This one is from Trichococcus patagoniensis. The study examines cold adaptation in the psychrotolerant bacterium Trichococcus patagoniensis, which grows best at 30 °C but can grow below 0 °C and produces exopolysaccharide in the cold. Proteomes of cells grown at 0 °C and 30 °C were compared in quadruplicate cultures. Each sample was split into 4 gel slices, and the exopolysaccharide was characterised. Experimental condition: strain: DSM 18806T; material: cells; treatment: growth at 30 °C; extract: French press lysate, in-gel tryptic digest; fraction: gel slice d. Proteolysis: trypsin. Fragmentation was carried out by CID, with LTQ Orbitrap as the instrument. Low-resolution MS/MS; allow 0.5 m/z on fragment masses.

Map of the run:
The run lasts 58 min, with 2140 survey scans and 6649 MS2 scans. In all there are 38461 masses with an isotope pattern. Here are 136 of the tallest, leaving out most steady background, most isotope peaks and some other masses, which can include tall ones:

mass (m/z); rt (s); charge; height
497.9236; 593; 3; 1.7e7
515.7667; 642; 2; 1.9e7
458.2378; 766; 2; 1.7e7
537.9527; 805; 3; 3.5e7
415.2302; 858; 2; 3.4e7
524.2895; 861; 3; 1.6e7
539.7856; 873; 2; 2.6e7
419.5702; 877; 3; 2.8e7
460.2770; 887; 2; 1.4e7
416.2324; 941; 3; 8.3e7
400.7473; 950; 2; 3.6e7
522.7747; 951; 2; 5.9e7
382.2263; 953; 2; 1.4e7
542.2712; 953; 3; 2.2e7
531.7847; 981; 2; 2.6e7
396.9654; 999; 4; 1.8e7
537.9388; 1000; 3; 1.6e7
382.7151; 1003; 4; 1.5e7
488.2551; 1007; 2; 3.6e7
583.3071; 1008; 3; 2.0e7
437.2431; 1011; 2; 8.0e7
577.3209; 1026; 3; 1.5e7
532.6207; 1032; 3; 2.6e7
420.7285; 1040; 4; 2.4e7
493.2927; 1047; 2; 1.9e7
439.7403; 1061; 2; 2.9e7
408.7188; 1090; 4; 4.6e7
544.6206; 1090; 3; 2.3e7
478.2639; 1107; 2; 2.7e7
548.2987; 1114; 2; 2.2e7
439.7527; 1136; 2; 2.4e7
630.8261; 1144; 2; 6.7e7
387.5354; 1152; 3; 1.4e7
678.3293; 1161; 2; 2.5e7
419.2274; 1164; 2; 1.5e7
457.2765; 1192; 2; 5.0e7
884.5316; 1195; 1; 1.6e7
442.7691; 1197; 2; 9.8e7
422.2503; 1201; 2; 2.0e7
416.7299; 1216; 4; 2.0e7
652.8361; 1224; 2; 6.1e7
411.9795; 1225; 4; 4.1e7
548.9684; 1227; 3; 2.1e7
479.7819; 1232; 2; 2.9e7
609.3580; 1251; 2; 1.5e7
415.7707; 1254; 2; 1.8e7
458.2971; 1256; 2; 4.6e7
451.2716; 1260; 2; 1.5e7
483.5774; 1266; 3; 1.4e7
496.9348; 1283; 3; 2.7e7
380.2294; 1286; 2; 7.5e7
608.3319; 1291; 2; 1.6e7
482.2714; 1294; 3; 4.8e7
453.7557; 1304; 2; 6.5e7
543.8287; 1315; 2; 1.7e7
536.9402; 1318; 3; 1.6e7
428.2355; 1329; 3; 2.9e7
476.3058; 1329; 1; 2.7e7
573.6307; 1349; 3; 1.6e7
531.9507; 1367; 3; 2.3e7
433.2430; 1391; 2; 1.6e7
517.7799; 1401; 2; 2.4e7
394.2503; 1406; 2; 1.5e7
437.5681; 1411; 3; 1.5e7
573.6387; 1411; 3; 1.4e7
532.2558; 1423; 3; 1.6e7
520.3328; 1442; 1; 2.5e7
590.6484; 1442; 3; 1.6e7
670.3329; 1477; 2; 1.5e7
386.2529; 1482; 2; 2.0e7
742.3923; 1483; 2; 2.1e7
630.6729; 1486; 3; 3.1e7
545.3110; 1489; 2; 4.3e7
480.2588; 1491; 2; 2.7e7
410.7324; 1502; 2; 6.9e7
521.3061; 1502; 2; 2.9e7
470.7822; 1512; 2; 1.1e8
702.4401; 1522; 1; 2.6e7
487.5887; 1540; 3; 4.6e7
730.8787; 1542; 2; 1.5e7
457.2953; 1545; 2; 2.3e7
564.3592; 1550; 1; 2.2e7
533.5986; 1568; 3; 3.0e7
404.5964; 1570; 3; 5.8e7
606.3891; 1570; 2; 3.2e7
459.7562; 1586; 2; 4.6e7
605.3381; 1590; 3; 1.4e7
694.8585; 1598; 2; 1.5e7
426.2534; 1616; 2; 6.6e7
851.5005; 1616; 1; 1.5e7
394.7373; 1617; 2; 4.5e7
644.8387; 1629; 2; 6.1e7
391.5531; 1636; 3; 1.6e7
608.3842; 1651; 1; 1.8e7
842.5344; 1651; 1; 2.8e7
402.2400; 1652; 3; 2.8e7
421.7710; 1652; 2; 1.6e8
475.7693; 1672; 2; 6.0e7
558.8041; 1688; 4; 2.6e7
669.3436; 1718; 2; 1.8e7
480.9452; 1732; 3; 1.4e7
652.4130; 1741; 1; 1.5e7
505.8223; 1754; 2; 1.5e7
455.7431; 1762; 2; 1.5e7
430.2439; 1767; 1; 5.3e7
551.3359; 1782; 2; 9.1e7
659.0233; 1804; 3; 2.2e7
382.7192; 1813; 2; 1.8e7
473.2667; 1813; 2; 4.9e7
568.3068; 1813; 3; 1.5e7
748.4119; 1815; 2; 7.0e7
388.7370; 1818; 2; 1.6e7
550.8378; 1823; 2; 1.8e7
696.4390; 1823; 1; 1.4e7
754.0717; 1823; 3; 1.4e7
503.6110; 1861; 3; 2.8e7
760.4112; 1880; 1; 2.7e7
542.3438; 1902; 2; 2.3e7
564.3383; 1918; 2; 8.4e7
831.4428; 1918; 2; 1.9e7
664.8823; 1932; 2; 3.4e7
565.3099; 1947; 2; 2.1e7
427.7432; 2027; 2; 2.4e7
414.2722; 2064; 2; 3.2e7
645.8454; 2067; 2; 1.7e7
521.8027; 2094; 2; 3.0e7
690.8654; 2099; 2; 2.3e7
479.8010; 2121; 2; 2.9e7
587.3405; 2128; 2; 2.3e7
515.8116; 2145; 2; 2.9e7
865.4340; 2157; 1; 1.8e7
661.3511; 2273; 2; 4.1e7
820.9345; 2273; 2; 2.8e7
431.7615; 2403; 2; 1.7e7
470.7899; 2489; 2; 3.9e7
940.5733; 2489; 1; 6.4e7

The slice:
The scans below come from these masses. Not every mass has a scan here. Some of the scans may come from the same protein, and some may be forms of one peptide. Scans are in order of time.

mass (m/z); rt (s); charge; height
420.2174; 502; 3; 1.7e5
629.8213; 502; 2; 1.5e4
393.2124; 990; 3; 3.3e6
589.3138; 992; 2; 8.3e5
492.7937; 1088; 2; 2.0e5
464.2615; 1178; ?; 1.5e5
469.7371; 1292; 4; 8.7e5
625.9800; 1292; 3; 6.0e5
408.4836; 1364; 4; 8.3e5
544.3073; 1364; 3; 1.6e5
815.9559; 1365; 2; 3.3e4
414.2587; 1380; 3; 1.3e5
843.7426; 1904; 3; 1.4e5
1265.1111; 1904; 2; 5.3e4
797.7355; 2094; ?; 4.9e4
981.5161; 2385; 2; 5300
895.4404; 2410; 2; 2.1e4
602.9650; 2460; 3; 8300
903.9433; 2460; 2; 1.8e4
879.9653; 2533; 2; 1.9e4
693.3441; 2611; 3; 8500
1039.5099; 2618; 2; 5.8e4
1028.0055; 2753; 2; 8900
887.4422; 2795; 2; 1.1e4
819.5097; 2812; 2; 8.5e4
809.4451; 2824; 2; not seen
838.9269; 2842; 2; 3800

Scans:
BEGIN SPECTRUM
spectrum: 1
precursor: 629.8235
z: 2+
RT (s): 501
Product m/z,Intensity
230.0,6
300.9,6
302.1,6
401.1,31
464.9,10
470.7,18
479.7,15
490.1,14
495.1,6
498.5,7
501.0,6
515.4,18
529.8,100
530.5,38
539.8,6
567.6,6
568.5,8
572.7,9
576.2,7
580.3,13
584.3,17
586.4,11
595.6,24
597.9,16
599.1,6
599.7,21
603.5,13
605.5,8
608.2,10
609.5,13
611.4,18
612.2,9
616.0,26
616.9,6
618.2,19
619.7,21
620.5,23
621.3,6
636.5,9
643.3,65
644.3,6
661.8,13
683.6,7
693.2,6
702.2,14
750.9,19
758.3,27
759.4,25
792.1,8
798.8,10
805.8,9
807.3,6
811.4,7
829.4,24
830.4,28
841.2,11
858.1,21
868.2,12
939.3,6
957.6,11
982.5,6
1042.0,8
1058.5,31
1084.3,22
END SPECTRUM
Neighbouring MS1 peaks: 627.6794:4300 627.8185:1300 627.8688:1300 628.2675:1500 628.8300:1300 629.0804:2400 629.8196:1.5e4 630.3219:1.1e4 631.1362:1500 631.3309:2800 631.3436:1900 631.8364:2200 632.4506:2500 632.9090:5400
Peptide call: SITQADKNPER
Estimated confidence: 0.99
From: Uncharacterized protein YpmB (C8U37_10781, A0A2T5ILM2)
Fragment assignments: y9²⁺ 529.8; y5 643.3; y9 1058.5; y3 401.1; y6 758.3; y7 829.4; b10 1084.3; y4 515.4; y8 957.6; y10²⁺ 586.4; y7-H2O 811.4; y8-H2O 939.3; y5+i 644.3

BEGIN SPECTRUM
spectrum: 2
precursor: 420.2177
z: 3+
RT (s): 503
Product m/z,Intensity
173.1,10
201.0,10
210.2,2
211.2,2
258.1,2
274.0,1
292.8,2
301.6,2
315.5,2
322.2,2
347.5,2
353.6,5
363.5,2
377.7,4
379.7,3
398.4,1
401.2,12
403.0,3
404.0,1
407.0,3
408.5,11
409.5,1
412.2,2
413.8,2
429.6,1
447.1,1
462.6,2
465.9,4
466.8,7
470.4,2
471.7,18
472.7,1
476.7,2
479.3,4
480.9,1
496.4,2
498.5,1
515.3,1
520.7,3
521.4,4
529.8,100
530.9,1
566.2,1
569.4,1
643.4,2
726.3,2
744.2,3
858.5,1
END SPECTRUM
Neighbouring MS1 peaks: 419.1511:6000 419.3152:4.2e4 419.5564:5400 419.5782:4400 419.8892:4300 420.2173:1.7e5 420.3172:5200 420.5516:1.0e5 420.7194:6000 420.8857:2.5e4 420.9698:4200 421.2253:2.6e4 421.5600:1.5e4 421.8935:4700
Peptide call: SITQADKNPER
Estimated confidence: 0.99
From: Uncharacterized protein YpmB (C8U37_10781, A0A2T5ILM2)
Fragment assignments: y9²⁺ 529.8; y3 401.2; a2 173.1; b2 201.0; y9³⁺ 353.6; y8²⁺ 479.3; b7 744.2; y9-H2O²⁺ 520.7; y6²⁺ 379.7; b4-H2O 412.2; y4²⁺ 258.1

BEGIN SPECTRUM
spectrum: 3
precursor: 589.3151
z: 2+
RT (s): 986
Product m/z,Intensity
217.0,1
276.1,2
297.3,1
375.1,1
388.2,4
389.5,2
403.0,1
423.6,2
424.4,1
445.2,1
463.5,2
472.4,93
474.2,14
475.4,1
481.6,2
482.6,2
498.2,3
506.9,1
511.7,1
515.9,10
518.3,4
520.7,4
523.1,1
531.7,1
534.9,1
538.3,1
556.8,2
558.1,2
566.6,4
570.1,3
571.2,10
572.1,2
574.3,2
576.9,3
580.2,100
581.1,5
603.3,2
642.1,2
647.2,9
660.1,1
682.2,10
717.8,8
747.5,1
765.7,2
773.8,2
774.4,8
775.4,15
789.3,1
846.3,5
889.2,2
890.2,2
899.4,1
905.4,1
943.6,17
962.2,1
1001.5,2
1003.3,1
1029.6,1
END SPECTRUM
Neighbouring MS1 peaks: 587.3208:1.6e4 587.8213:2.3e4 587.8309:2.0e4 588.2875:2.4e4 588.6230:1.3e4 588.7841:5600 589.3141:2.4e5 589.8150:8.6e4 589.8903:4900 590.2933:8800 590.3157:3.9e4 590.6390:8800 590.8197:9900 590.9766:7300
Peptide call: FSPAKEELTR
Estimated confidence: 0.99
From: Capsular polysaccharide biosynthesis protein CpsC (C8U37_102131, A0A2T5IQD2)
Fragment assignments: p-H2O²⁺ 580.2; y8²⁺ 472.4; y8 943.6; y6 775.4; y9²⁺ 515.9; y5 647.2; y7 846.3; y4 518.3; y6²⁺ 388.2

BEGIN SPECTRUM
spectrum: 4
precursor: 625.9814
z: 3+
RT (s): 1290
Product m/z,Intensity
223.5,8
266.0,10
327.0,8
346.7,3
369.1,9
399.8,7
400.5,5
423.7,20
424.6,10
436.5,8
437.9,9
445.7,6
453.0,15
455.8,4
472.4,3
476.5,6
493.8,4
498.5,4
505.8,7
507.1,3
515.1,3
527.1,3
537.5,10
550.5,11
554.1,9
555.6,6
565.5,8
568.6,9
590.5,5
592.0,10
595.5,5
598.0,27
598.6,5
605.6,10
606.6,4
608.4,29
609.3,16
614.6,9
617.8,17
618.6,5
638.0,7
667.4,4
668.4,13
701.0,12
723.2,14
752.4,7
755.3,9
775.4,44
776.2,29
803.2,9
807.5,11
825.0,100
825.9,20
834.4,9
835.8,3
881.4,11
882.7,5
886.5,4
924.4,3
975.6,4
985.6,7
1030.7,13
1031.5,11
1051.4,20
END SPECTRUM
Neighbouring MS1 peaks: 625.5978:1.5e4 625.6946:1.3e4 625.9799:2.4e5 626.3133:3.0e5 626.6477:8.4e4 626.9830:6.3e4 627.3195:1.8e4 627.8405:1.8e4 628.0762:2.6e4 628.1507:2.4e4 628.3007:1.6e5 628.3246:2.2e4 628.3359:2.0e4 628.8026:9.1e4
Peptide call: NLVSEKEDDLKEETAR
Estimated confidence: 0.99
From: BREX system P-loop protein BrxC (C8U37_11465, A0A2T5IHR1)
Fragment assignments: y14²⁺ 825.0; y13²⁺ 775.4; y7²⁺ 423.7; b12²⁺ 701.0; y14³⁺ 550.5; y15²⁺ 881.4; y11²⁺ 667.4

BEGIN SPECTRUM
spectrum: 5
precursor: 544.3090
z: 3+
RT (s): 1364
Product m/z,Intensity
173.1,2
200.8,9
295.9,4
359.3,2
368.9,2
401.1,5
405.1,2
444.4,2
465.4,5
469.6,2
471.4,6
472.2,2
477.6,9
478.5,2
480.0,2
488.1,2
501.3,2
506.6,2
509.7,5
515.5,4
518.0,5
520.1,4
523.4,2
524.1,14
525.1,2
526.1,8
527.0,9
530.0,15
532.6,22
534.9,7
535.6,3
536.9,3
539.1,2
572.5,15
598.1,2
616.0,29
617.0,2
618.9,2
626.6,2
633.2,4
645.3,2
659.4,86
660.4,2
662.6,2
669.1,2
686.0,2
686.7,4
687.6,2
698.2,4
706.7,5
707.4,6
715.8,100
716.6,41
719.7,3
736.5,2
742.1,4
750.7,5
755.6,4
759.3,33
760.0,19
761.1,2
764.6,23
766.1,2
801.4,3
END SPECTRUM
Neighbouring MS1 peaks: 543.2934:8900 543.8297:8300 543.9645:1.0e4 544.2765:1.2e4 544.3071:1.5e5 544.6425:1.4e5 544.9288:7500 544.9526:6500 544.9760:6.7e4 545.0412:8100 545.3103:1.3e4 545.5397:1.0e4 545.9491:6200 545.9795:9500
Peptide call: LSLSSANADEVIKKR
Estimated confidence: 0.99
From: BREX system P-loop protein BrxC (C8U37_11465, A0A2T5IHR1)
Fragment assignments: y13²⁺ 715.8; y12²⁺ 659.4; y14²⁺ 759.3; y11²⁺ 616.0; y10²⁺ 572.5; y13³⁺ 477.6; b4 401.1; y9²⁺ 536.9; a2 173.1; y7²⁺ 444.4

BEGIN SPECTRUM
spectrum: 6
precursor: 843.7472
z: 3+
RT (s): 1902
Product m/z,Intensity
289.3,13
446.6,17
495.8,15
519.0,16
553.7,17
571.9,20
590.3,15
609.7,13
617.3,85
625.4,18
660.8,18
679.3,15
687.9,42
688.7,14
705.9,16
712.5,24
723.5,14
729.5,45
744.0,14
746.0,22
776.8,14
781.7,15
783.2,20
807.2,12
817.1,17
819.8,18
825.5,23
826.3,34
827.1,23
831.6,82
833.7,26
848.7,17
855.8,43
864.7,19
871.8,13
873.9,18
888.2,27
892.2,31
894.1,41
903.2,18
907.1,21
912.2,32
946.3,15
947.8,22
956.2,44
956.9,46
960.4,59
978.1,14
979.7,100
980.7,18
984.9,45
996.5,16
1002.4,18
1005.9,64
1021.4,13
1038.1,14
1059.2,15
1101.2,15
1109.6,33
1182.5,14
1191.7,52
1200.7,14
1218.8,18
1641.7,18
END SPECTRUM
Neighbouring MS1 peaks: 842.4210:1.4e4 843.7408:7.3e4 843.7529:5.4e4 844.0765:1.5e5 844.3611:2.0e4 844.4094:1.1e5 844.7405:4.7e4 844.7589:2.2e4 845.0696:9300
Peptide call: ETVQNATYYINGSEASLAGNPTTK
Estimated confidence: 0.90
From: BREX system P-loop protein BrxC (C8U37_11465, A0A2T5IHR1)
Fragment assignments: y19²⁺ 979.7; y6 or y13²⁺ 617.3; b23²⁺ 1191.7; b18²⁺ 956.9; b16-H2O²⁺ 855.8; y7 687.9; b17-H2O²⁺ 912.2; y9 888.2; b18-H2O²⁺ 947.8; b8 907.1; y8-H2O 783.2; b5 571.9; b16²⁺ 864.7; b15 1641.7; y23²⁺ 1200.7; b14-H2O²⁺ 776.8; b7 744.0

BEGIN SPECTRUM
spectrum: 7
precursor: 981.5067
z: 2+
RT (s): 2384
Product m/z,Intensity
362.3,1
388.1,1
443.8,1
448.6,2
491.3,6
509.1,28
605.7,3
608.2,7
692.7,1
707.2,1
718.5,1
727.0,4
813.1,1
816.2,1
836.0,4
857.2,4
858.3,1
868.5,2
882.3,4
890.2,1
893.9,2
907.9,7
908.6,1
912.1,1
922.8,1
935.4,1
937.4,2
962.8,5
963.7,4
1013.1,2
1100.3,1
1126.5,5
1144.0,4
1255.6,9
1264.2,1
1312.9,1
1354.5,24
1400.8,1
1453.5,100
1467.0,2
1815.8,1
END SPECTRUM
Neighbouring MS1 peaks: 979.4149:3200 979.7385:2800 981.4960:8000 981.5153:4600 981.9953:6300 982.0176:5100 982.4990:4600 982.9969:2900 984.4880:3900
Peptide call: IIGDYNHVTLEVVPYTE
Estimated confidence: 0.90
From: Organic hydroperoxide reductase OsmC/OhrA (C8U37_108107, A0A2T5IL54)
Fragment assignments: b13 1453.5; y4 509.1; b12 1354.5; b11 1255.6; y5 608.2; b16²⁺ 907.9; b10 1126.5; y7 836.0; b15²⁺ 857.2; y15²⁺ 868.5; b9 1013.1; y6 707.2

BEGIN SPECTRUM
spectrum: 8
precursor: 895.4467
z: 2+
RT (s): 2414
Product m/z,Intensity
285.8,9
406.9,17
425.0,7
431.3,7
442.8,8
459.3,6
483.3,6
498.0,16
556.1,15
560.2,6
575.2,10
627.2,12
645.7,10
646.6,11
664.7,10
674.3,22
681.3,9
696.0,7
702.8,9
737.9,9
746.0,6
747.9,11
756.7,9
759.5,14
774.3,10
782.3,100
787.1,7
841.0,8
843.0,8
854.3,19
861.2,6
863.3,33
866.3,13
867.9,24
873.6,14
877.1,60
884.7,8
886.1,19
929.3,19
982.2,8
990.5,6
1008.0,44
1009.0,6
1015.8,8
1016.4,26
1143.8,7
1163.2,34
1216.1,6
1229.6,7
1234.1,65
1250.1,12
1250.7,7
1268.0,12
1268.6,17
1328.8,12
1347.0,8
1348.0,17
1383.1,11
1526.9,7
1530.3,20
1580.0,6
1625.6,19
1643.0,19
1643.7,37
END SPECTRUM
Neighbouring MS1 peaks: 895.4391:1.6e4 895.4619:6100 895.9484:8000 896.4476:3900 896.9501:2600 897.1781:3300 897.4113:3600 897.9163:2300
Peptide call: ISEILAM(+15.99)SM(+15.99)PYDFIK
Estimated confidence: 0.99
From: BREX system P-loop protein BrxC (C8U37_11465, A0A2T5IHR1)
Fragment assignments: y6 782.3; y10 1234.1; b9 1008.0; b14 1643.7; y9 1163.2; y8 1016.4; y11²⁺ 674.3; b13 1530.3; p-H2O²⁺ 886.1; y7 929.3; b14-H2O 1625.6; b11 1268.6; y3 406.9; b5 556.1; b6 627.2; b7 774.3; b4-H2O 425.0; b8 861.2; b9+i 1009.0

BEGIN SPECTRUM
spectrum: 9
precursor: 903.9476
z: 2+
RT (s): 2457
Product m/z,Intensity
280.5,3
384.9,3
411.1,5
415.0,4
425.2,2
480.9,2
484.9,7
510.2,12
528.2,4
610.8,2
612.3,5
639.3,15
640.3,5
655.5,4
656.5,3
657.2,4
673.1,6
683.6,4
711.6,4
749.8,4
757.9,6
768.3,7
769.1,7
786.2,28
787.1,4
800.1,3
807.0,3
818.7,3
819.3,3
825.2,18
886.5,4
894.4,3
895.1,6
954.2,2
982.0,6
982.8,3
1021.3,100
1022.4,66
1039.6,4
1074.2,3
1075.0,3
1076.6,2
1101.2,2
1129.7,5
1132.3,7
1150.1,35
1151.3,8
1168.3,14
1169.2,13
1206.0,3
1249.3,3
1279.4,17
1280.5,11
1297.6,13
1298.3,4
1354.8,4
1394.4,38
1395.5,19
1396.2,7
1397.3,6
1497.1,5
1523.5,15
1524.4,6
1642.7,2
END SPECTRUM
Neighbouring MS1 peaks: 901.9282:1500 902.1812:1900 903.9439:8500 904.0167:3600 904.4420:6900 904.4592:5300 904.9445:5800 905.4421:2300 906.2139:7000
Peptide call: LGIEDEEPVWEVTYK
Estimated confidence: 0.99
From: Uncharacterized protein YpmB (C8U37_10781, A0A2T5ILM2)
Fragment assignments: y8 1021.3; y8+i 1022.4; y11 1394.4; y9 1150.1; b7 786.2; y11+i 1395.5; y6 825.2; y10 1279.4; y5 639.3; y12 1523.5; b10 1168.3; b11 1297.6; b10+i 1169.2; y4 510.2; y10+i 1280.5; y9+i 1151.3; y9-H2O 1132.3; y12+i 1524.4; y3 411.1; b7+i 787.1; b5 528.2; b6 657.2; y13²⁺ 818.7; b14-H2O 1642.7

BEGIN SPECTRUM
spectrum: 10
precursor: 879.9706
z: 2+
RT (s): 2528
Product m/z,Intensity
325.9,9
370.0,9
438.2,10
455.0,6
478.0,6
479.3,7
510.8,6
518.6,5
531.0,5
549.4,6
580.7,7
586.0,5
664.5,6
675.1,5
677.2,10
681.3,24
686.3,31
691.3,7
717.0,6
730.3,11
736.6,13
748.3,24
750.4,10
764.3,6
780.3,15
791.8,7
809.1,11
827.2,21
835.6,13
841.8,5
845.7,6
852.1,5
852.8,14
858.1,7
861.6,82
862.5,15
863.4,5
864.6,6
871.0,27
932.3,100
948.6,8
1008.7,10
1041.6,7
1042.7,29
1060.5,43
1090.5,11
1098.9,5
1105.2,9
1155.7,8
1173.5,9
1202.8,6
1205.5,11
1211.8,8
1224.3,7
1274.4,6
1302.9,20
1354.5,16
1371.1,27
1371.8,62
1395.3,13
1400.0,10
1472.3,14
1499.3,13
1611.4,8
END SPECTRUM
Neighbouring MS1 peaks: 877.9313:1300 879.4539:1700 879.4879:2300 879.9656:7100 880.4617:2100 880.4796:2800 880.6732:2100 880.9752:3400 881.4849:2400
Peptide call: AQSTPTLQPFDVDVLK
Estimated confidence: 0.99
From: BREX system P-loop protein BrxC (C8U37_11465, A0A2T5IHR1)
Fragment assignments: y8 932.3; y12 1371.8; y9 1060.5; y12²⁺ 686.3; p-H2O²⁺ 871.0; b7-H2O 681.3; b8 827.2; y12-NH3 1354.5; y14²⁺ 780.3; y13²⁺ 736.6; b8-H2O 809.1; y12-H2O²⁺ 677.2; y10 1173.5; b4-H2O 370.0; y11 1274.4; b6 586.0

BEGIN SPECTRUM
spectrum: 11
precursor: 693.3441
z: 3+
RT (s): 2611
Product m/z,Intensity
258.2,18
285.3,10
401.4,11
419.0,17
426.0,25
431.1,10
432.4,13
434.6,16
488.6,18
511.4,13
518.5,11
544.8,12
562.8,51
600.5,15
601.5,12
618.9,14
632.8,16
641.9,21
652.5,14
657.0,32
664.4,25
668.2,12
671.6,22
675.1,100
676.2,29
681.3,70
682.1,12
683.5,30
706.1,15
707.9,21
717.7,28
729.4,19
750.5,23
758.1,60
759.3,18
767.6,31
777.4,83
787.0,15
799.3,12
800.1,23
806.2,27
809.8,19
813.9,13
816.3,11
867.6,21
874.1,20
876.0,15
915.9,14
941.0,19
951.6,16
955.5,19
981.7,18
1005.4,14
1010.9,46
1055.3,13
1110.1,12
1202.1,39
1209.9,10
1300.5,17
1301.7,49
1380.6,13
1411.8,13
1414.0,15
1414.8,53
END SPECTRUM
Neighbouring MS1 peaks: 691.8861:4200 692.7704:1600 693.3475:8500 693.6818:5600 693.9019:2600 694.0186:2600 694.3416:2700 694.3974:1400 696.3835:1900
Peptide call: DGGETTILNTAEVITESEAK
Estimated confidence: 0.90
From: Uncharacterized protein YpmB (C8U37_10781, A0A2T5ILM2)
Fragment assignments: y7 777.4; b15²⁺ 758.1; b14 1414.8; b13 1301.7; y6 664.4; b14²⁺ 707.9; y15²⁺ 809.8; y9 1005.4; b16-H2O²⁺ 813.9

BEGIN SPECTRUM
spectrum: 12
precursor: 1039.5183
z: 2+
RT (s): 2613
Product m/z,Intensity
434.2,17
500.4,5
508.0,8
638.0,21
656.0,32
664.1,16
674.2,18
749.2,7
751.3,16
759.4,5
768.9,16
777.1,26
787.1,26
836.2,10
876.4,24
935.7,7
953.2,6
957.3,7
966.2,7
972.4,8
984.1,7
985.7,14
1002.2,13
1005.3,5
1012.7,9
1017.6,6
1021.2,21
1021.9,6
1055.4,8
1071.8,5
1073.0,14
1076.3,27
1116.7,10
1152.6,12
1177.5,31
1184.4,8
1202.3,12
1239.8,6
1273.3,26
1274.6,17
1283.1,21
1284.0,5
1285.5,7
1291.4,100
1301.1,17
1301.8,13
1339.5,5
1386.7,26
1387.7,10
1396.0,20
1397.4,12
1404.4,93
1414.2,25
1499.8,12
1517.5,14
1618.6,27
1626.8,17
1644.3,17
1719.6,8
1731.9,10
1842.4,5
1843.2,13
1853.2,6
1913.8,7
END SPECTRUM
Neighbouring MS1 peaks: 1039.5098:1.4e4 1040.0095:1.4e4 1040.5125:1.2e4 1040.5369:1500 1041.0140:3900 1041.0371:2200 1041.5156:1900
The same neutral mass as scan 11, at another charge and at about the same time. Recurring here: scan 11's y6, y7 and y9.
Peptide call: DGGETTILNTAEVITESEAK
Estimated confidence: 0.99
From: Uncharacterized protein YpmB (C8U37_10781, A0A2T5ILM2)
Fragment assignments: y12 1291.4; y13 1404.4; b7-H2O 656.0; y11 1177.5; y15 1618.6; y10 1076.3; y7 777.1; y12-H2O or a13 1273.3; b8 787.1; b14 1414.2; y8 876.4; b7 674.2; b16 1644.3; y4 434.2; y6 664.1; y14 1517.5; b10 1002.2; b12 1202.3; b14-NH3 1397.4; y16 1719.6; b11-H2O 1055.4; b12-H2O 1184.4; b19-H2O 1913.8; b10-H2O 984.1; y18²⁺ 953.2; y9 1005.3

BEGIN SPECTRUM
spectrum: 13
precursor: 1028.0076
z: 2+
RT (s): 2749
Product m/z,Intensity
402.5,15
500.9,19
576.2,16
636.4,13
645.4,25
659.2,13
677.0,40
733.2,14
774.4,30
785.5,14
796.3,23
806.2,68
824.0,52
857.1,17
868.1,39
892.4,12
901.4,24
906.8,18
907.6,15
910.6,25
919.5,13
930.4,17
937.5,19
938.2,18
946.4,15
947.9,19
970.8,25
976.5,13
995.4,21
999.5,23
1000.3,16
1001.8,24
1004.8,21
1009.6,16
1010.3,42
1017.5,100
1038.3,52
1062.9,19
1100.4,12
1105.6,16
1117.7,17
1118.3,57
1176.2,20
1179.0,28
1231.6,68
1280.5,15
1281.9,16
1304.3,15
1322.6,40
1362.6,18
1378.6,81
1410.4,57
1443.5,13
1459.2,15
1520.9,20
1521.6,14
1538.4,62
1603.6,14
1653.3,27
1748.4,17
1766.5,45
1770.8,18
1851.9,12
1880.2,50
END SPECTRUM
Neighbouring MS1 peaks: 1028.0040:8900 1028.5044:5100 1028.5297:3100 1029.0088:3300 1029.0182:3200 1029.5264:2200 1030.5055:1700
Peptide call: TGLEYLFLTNEEQDINR
Estimated confidence: 0.99
From: BREX system P-loop protein BrxC (C8U37_11465, A0A2T5IHR1)
Fragment assignments: y8 1017.5; y11 1378.6; b7-H2O 806.2; y10 1231.6; b13 1538.4; y9 1118.3; b12 1410.4; b9 1038.3; b7 824.0; b15 1766.5; b6 677.0; y6 774.4; a7 796.3; b8 937.5; b13-NH3 1521.6; b6-H2O 659.2; y14²⁺ 892.4

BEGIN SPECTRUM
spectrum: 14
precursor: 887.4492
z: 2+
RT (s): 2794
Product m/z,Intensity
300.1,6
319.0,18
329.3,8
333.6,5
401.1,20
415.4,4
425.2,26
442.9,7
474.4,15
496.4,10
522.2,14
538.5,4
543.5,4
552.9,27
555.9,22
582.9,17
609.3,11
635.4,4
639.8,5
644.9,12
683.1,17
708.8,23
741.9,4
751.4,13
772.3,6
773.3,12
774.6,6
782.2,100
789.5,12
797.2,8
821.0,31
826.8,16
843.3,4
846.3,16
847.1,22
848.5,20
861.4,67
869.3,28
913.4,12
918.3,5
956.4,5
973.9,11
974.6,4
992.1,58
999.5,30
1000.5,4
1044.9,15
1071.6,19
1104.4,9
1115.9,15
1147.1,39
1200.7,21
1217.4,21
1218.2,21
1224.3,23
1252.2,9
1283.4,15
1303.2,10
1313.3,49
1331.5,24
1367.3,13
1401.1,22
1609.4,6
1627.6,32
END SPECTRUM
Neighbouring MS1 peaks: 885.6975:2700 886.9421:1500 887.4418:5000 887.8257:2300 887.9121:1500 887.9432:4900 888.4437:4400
Relative to scan 8, the neutral mass is about 15.99 Da lighter. The peaks in common include that scan's b5, b8 and y6. Moved by the same mass: that scan's b9 to 992.1, b11 to 1252.2, b14 to 1627.6, y7 to 913.4, y9 to 1147.1.
Peptide call: ISEILAM(+15.99)SMPYDFIK
Estimated confidence: 0.99
From: BREX system P-loop protein BrxC (C8U37_11465, A0A2T5IHR1)
Fragment assignments: y6 782.2; b8 861.4; b9 992.1; y9 1147.1; b14 1627.6; y11 1331.5; a11 1224.3; b5 555.9; y10 1218.2; y4 522.2; b12 1367.3; y7 913.4; b11 1252.2; b4 442.9; b14-H2O 1609.4; b8-H2O 843.3

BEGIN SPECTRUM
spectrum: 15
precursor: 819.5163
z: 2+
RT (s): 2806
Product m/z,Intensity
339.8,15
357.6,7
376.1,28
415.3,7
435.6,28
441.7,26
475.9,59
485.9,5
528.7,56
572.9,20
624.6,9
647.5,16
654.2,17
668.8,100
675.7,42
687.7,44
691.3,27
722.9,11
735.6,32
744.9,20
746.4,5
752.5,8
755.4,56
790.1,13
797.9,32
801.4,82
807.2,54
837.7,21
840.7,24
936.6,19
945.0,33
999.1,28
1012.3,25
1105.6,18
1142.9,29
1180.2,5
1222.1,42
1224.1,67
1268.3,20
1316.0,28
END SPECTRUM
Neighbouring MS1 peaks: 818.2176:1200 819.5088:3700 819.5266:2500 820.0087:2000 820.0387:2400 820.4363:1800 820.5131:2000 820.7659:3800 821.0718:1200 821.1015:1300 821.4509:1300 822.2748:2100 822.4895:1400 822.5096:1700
Peptide call: no confident match

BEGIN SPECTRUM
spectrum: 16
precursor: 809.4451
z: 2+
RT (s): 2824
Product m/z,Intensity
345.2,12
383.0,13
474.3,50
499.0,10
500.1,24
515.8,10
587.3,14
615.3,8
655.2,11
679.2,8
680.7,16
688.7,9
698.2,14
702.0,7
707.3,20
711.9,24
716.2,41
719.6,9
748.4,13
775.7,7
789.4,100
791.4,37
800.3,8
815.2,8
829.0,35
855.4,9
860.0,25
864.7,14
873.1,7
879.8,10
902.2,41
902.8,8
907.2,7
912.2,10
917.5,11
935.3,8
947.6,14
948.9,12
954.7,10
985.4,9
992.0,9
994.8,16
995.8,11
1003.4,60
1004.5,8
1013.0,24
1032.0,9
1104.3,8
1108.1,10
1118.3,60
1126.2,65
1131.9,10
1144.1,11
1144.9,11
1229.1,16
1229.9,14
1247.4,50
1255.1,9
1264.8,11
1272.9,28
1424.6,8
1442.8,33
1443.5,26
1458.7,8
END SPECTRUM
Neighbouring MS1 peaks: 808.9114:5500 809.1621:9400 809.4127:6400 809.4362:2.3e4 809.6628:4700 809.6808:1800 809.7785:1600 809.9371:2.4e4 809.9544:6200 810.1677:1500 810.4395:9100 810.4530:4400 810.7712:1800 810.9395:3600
Peptide call: VSALEDTITTIEAVR
Estimated confidence: 0.99
From: BREX system P-loop protein BrxC (C8U37_11465, A0A2T5IHR1)
Fragment assignments: y7 789.4; y10 1118.3; y9 1003.4; y11 1247.4; y4 474.3; y8 902.2; b7 or y13²⁺ 716.2; b8 829.0; b14 1443.5; b5 500.1; y12²⁺ 680.7; b7-H2O 698.2; y5 587.3; y3 345.2; b9-H2O 912.2; y9-H2O 985.4; y9+i 1004.5; p-H2O²⁺ 800.3

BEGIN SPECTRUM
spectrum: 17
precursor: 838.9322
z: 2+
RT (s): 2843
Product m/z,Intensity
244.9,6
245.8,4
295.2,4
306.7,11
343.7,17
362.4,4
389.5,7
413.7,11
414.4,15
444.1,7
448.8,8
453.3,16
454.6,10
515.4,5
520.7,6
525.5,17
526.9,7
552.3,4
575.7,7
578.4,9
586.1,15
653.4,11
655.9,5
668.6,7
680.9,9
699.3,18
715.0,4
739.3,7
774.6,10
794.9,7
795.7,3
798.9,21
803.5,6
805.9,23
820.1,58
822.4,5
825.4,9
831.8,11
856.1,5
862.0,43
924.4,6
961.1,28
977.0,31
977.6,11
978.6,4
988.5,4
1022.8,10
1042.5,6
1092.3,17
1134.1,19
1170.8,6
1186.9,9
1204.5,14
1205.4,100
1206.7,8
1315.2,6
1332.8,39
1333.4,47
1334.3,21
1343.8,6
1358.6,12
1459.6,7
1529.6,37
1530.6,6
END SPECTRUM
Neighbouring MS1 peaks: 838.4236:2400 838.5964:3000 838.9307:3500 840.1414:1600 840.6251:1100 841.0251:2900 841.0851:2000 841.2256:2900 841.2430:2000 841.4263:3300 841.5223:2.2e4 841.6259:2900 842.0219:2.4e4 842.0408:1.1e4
Peptide call: DELLDLYDDIQPVK isolated at M+1
Estimated confidence: 0.98
From: BREX system P-loop protein BrxC (C8U37_11465, A0A2T5IHR1)
Fragment assignments: y10 or b10 1205.4; b11 1333.4; b13 1529.6; b11+i 1334.3; y6 or b6 699.3; b9 1092.3; y4-H2O or b4-H2O 453.3; b5 586.1; y8 or b8 977.6; b13+i 1530.6; b2 244.9

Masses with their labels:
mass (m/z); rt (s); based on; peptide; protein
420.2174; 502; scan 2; SITQADKNPER; Uncharacterized protein YpmB (A0A2T5ILM2)
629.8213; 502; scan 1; SITQADKNPER; Uncharacterized protein YpmB (A0A2T5ILM2)
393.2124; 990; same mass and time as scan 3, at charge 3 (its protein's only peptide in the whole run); FSPAKEELTR; Capsular polysaccharide biosynthesis protein CpsC (A0A2T5IQD2) (rests on one peptide)
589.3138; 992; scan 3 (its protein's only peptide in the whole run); FSPAKEELTR; Capsular polysaccharide biosynthesis protein CpsC (A0A2T5IQD2) (rests on one peptide)
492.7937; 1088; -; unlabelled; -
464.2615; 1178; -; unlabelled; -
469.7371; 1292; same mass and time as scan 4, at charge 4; NLVSEKEDDLKEETAR; BREX system P-loop protein BrxC (A0A2T5IHR1)
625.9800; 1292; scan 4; NLVSEKEDDLKEETAR; BREX system P-loop protein BrxC (A0A2T5IHR1)
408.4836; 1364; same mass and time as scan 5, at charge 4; LSLSSANADEVIKKR; BREX system P-loop protein BrxC (A0A2T5IHR1)
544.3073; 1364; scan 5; LSLSSANADEVIKKR; BREX system P-loop protein BrxC (A0A2T5IHR1)
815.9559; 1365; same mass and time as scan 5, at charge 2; LSLSSANADEVIKKR; BREX system P-loop protein BrxC (A0A2T5IHR1)
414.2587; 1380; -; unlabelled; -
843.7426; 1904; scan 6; ETVQNATYYINGSEASLAGNPTTK; BREX system P-loop protein BrxC (A0A2T5IHR1)
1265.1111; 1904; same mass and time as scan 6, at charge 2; ETVQNATYYINGSEASLAGNPTTK; BREX system P-loop protein BrxC (A0A2T5IHR1)
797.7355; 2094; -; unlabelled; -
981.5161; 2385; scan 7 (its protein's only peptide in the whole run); IIGDYNHVTLEVVPYTE; Organic hydroperoxide reductase OsmC/OhrA (A0A2T5IL54) (rests on one peptide)
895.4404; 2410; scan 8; ISEILAM(+15.99)SM(+15.99)PYDFIK; BREX system P-loop protein BrxC (A0A2T5IHR1)
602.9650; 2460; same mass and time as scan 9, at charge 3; LGIEDEEPVWEVTYK; Uncharacterized protein YpmB (A0A2T5ILM2)
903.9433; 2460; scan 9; LGIEDEEPVWEVTYK; Uncharacterized protein YpmB (A0A2T5ILM2)
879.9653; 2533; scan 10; AQSTPTLQPFDVDVLK; BREX system P-loop protein BrxC (A0A2T5IHR1)
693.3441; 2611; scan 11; DGGETTILNTAEVITESEAK; Uncharacterized protein YpmB (A0A2T5ILM2)
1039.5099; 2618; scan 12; DGGETTILNTAEVITESEAK; Uncharacterized protein YpmB (A0A2T5ILM2)
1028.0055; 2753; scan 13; TGLEYLFLTNEEQDINR; BREX system P-loop protein BrxC (A0A2T5IHR1)
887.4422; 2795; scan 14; ISEILAM(+15.99)SMPYDFIK; BREX system P-loop protein BrxC (A0A2T5IHR1)
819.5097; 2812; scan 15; unlabelled; -
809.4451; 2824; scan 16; VSALEDTITTIEAVR; BREX system P-loop protein BrxC (A0A2T5IHR1)
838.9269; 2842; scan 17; DELLDLYDDIQPVK isolated at M+1; BREX system P-loop protein BrxC (A0A2T5IHR1)

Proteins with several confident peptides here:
- Scans 1, 2, 9, 11 and 12: 3 peptides of Uncharacterized protein YpmB (C8U37_10781, A0A2T5ILM2). These scans cover residues 83-113 and 119-133 of its 158 residues.
- Scans 4, 5, 6, 8, 10, 13, 14, 16 and 17: 8 peptides of BREX system P-loop protein BrxC (C8U37_11465, A0A2T5IHR1). These scans cover residues 328-342, 470-485, 538-554, 705-728, 887-902, 957-970, 1009-1023 and 1055-1069 of its 1206 residues.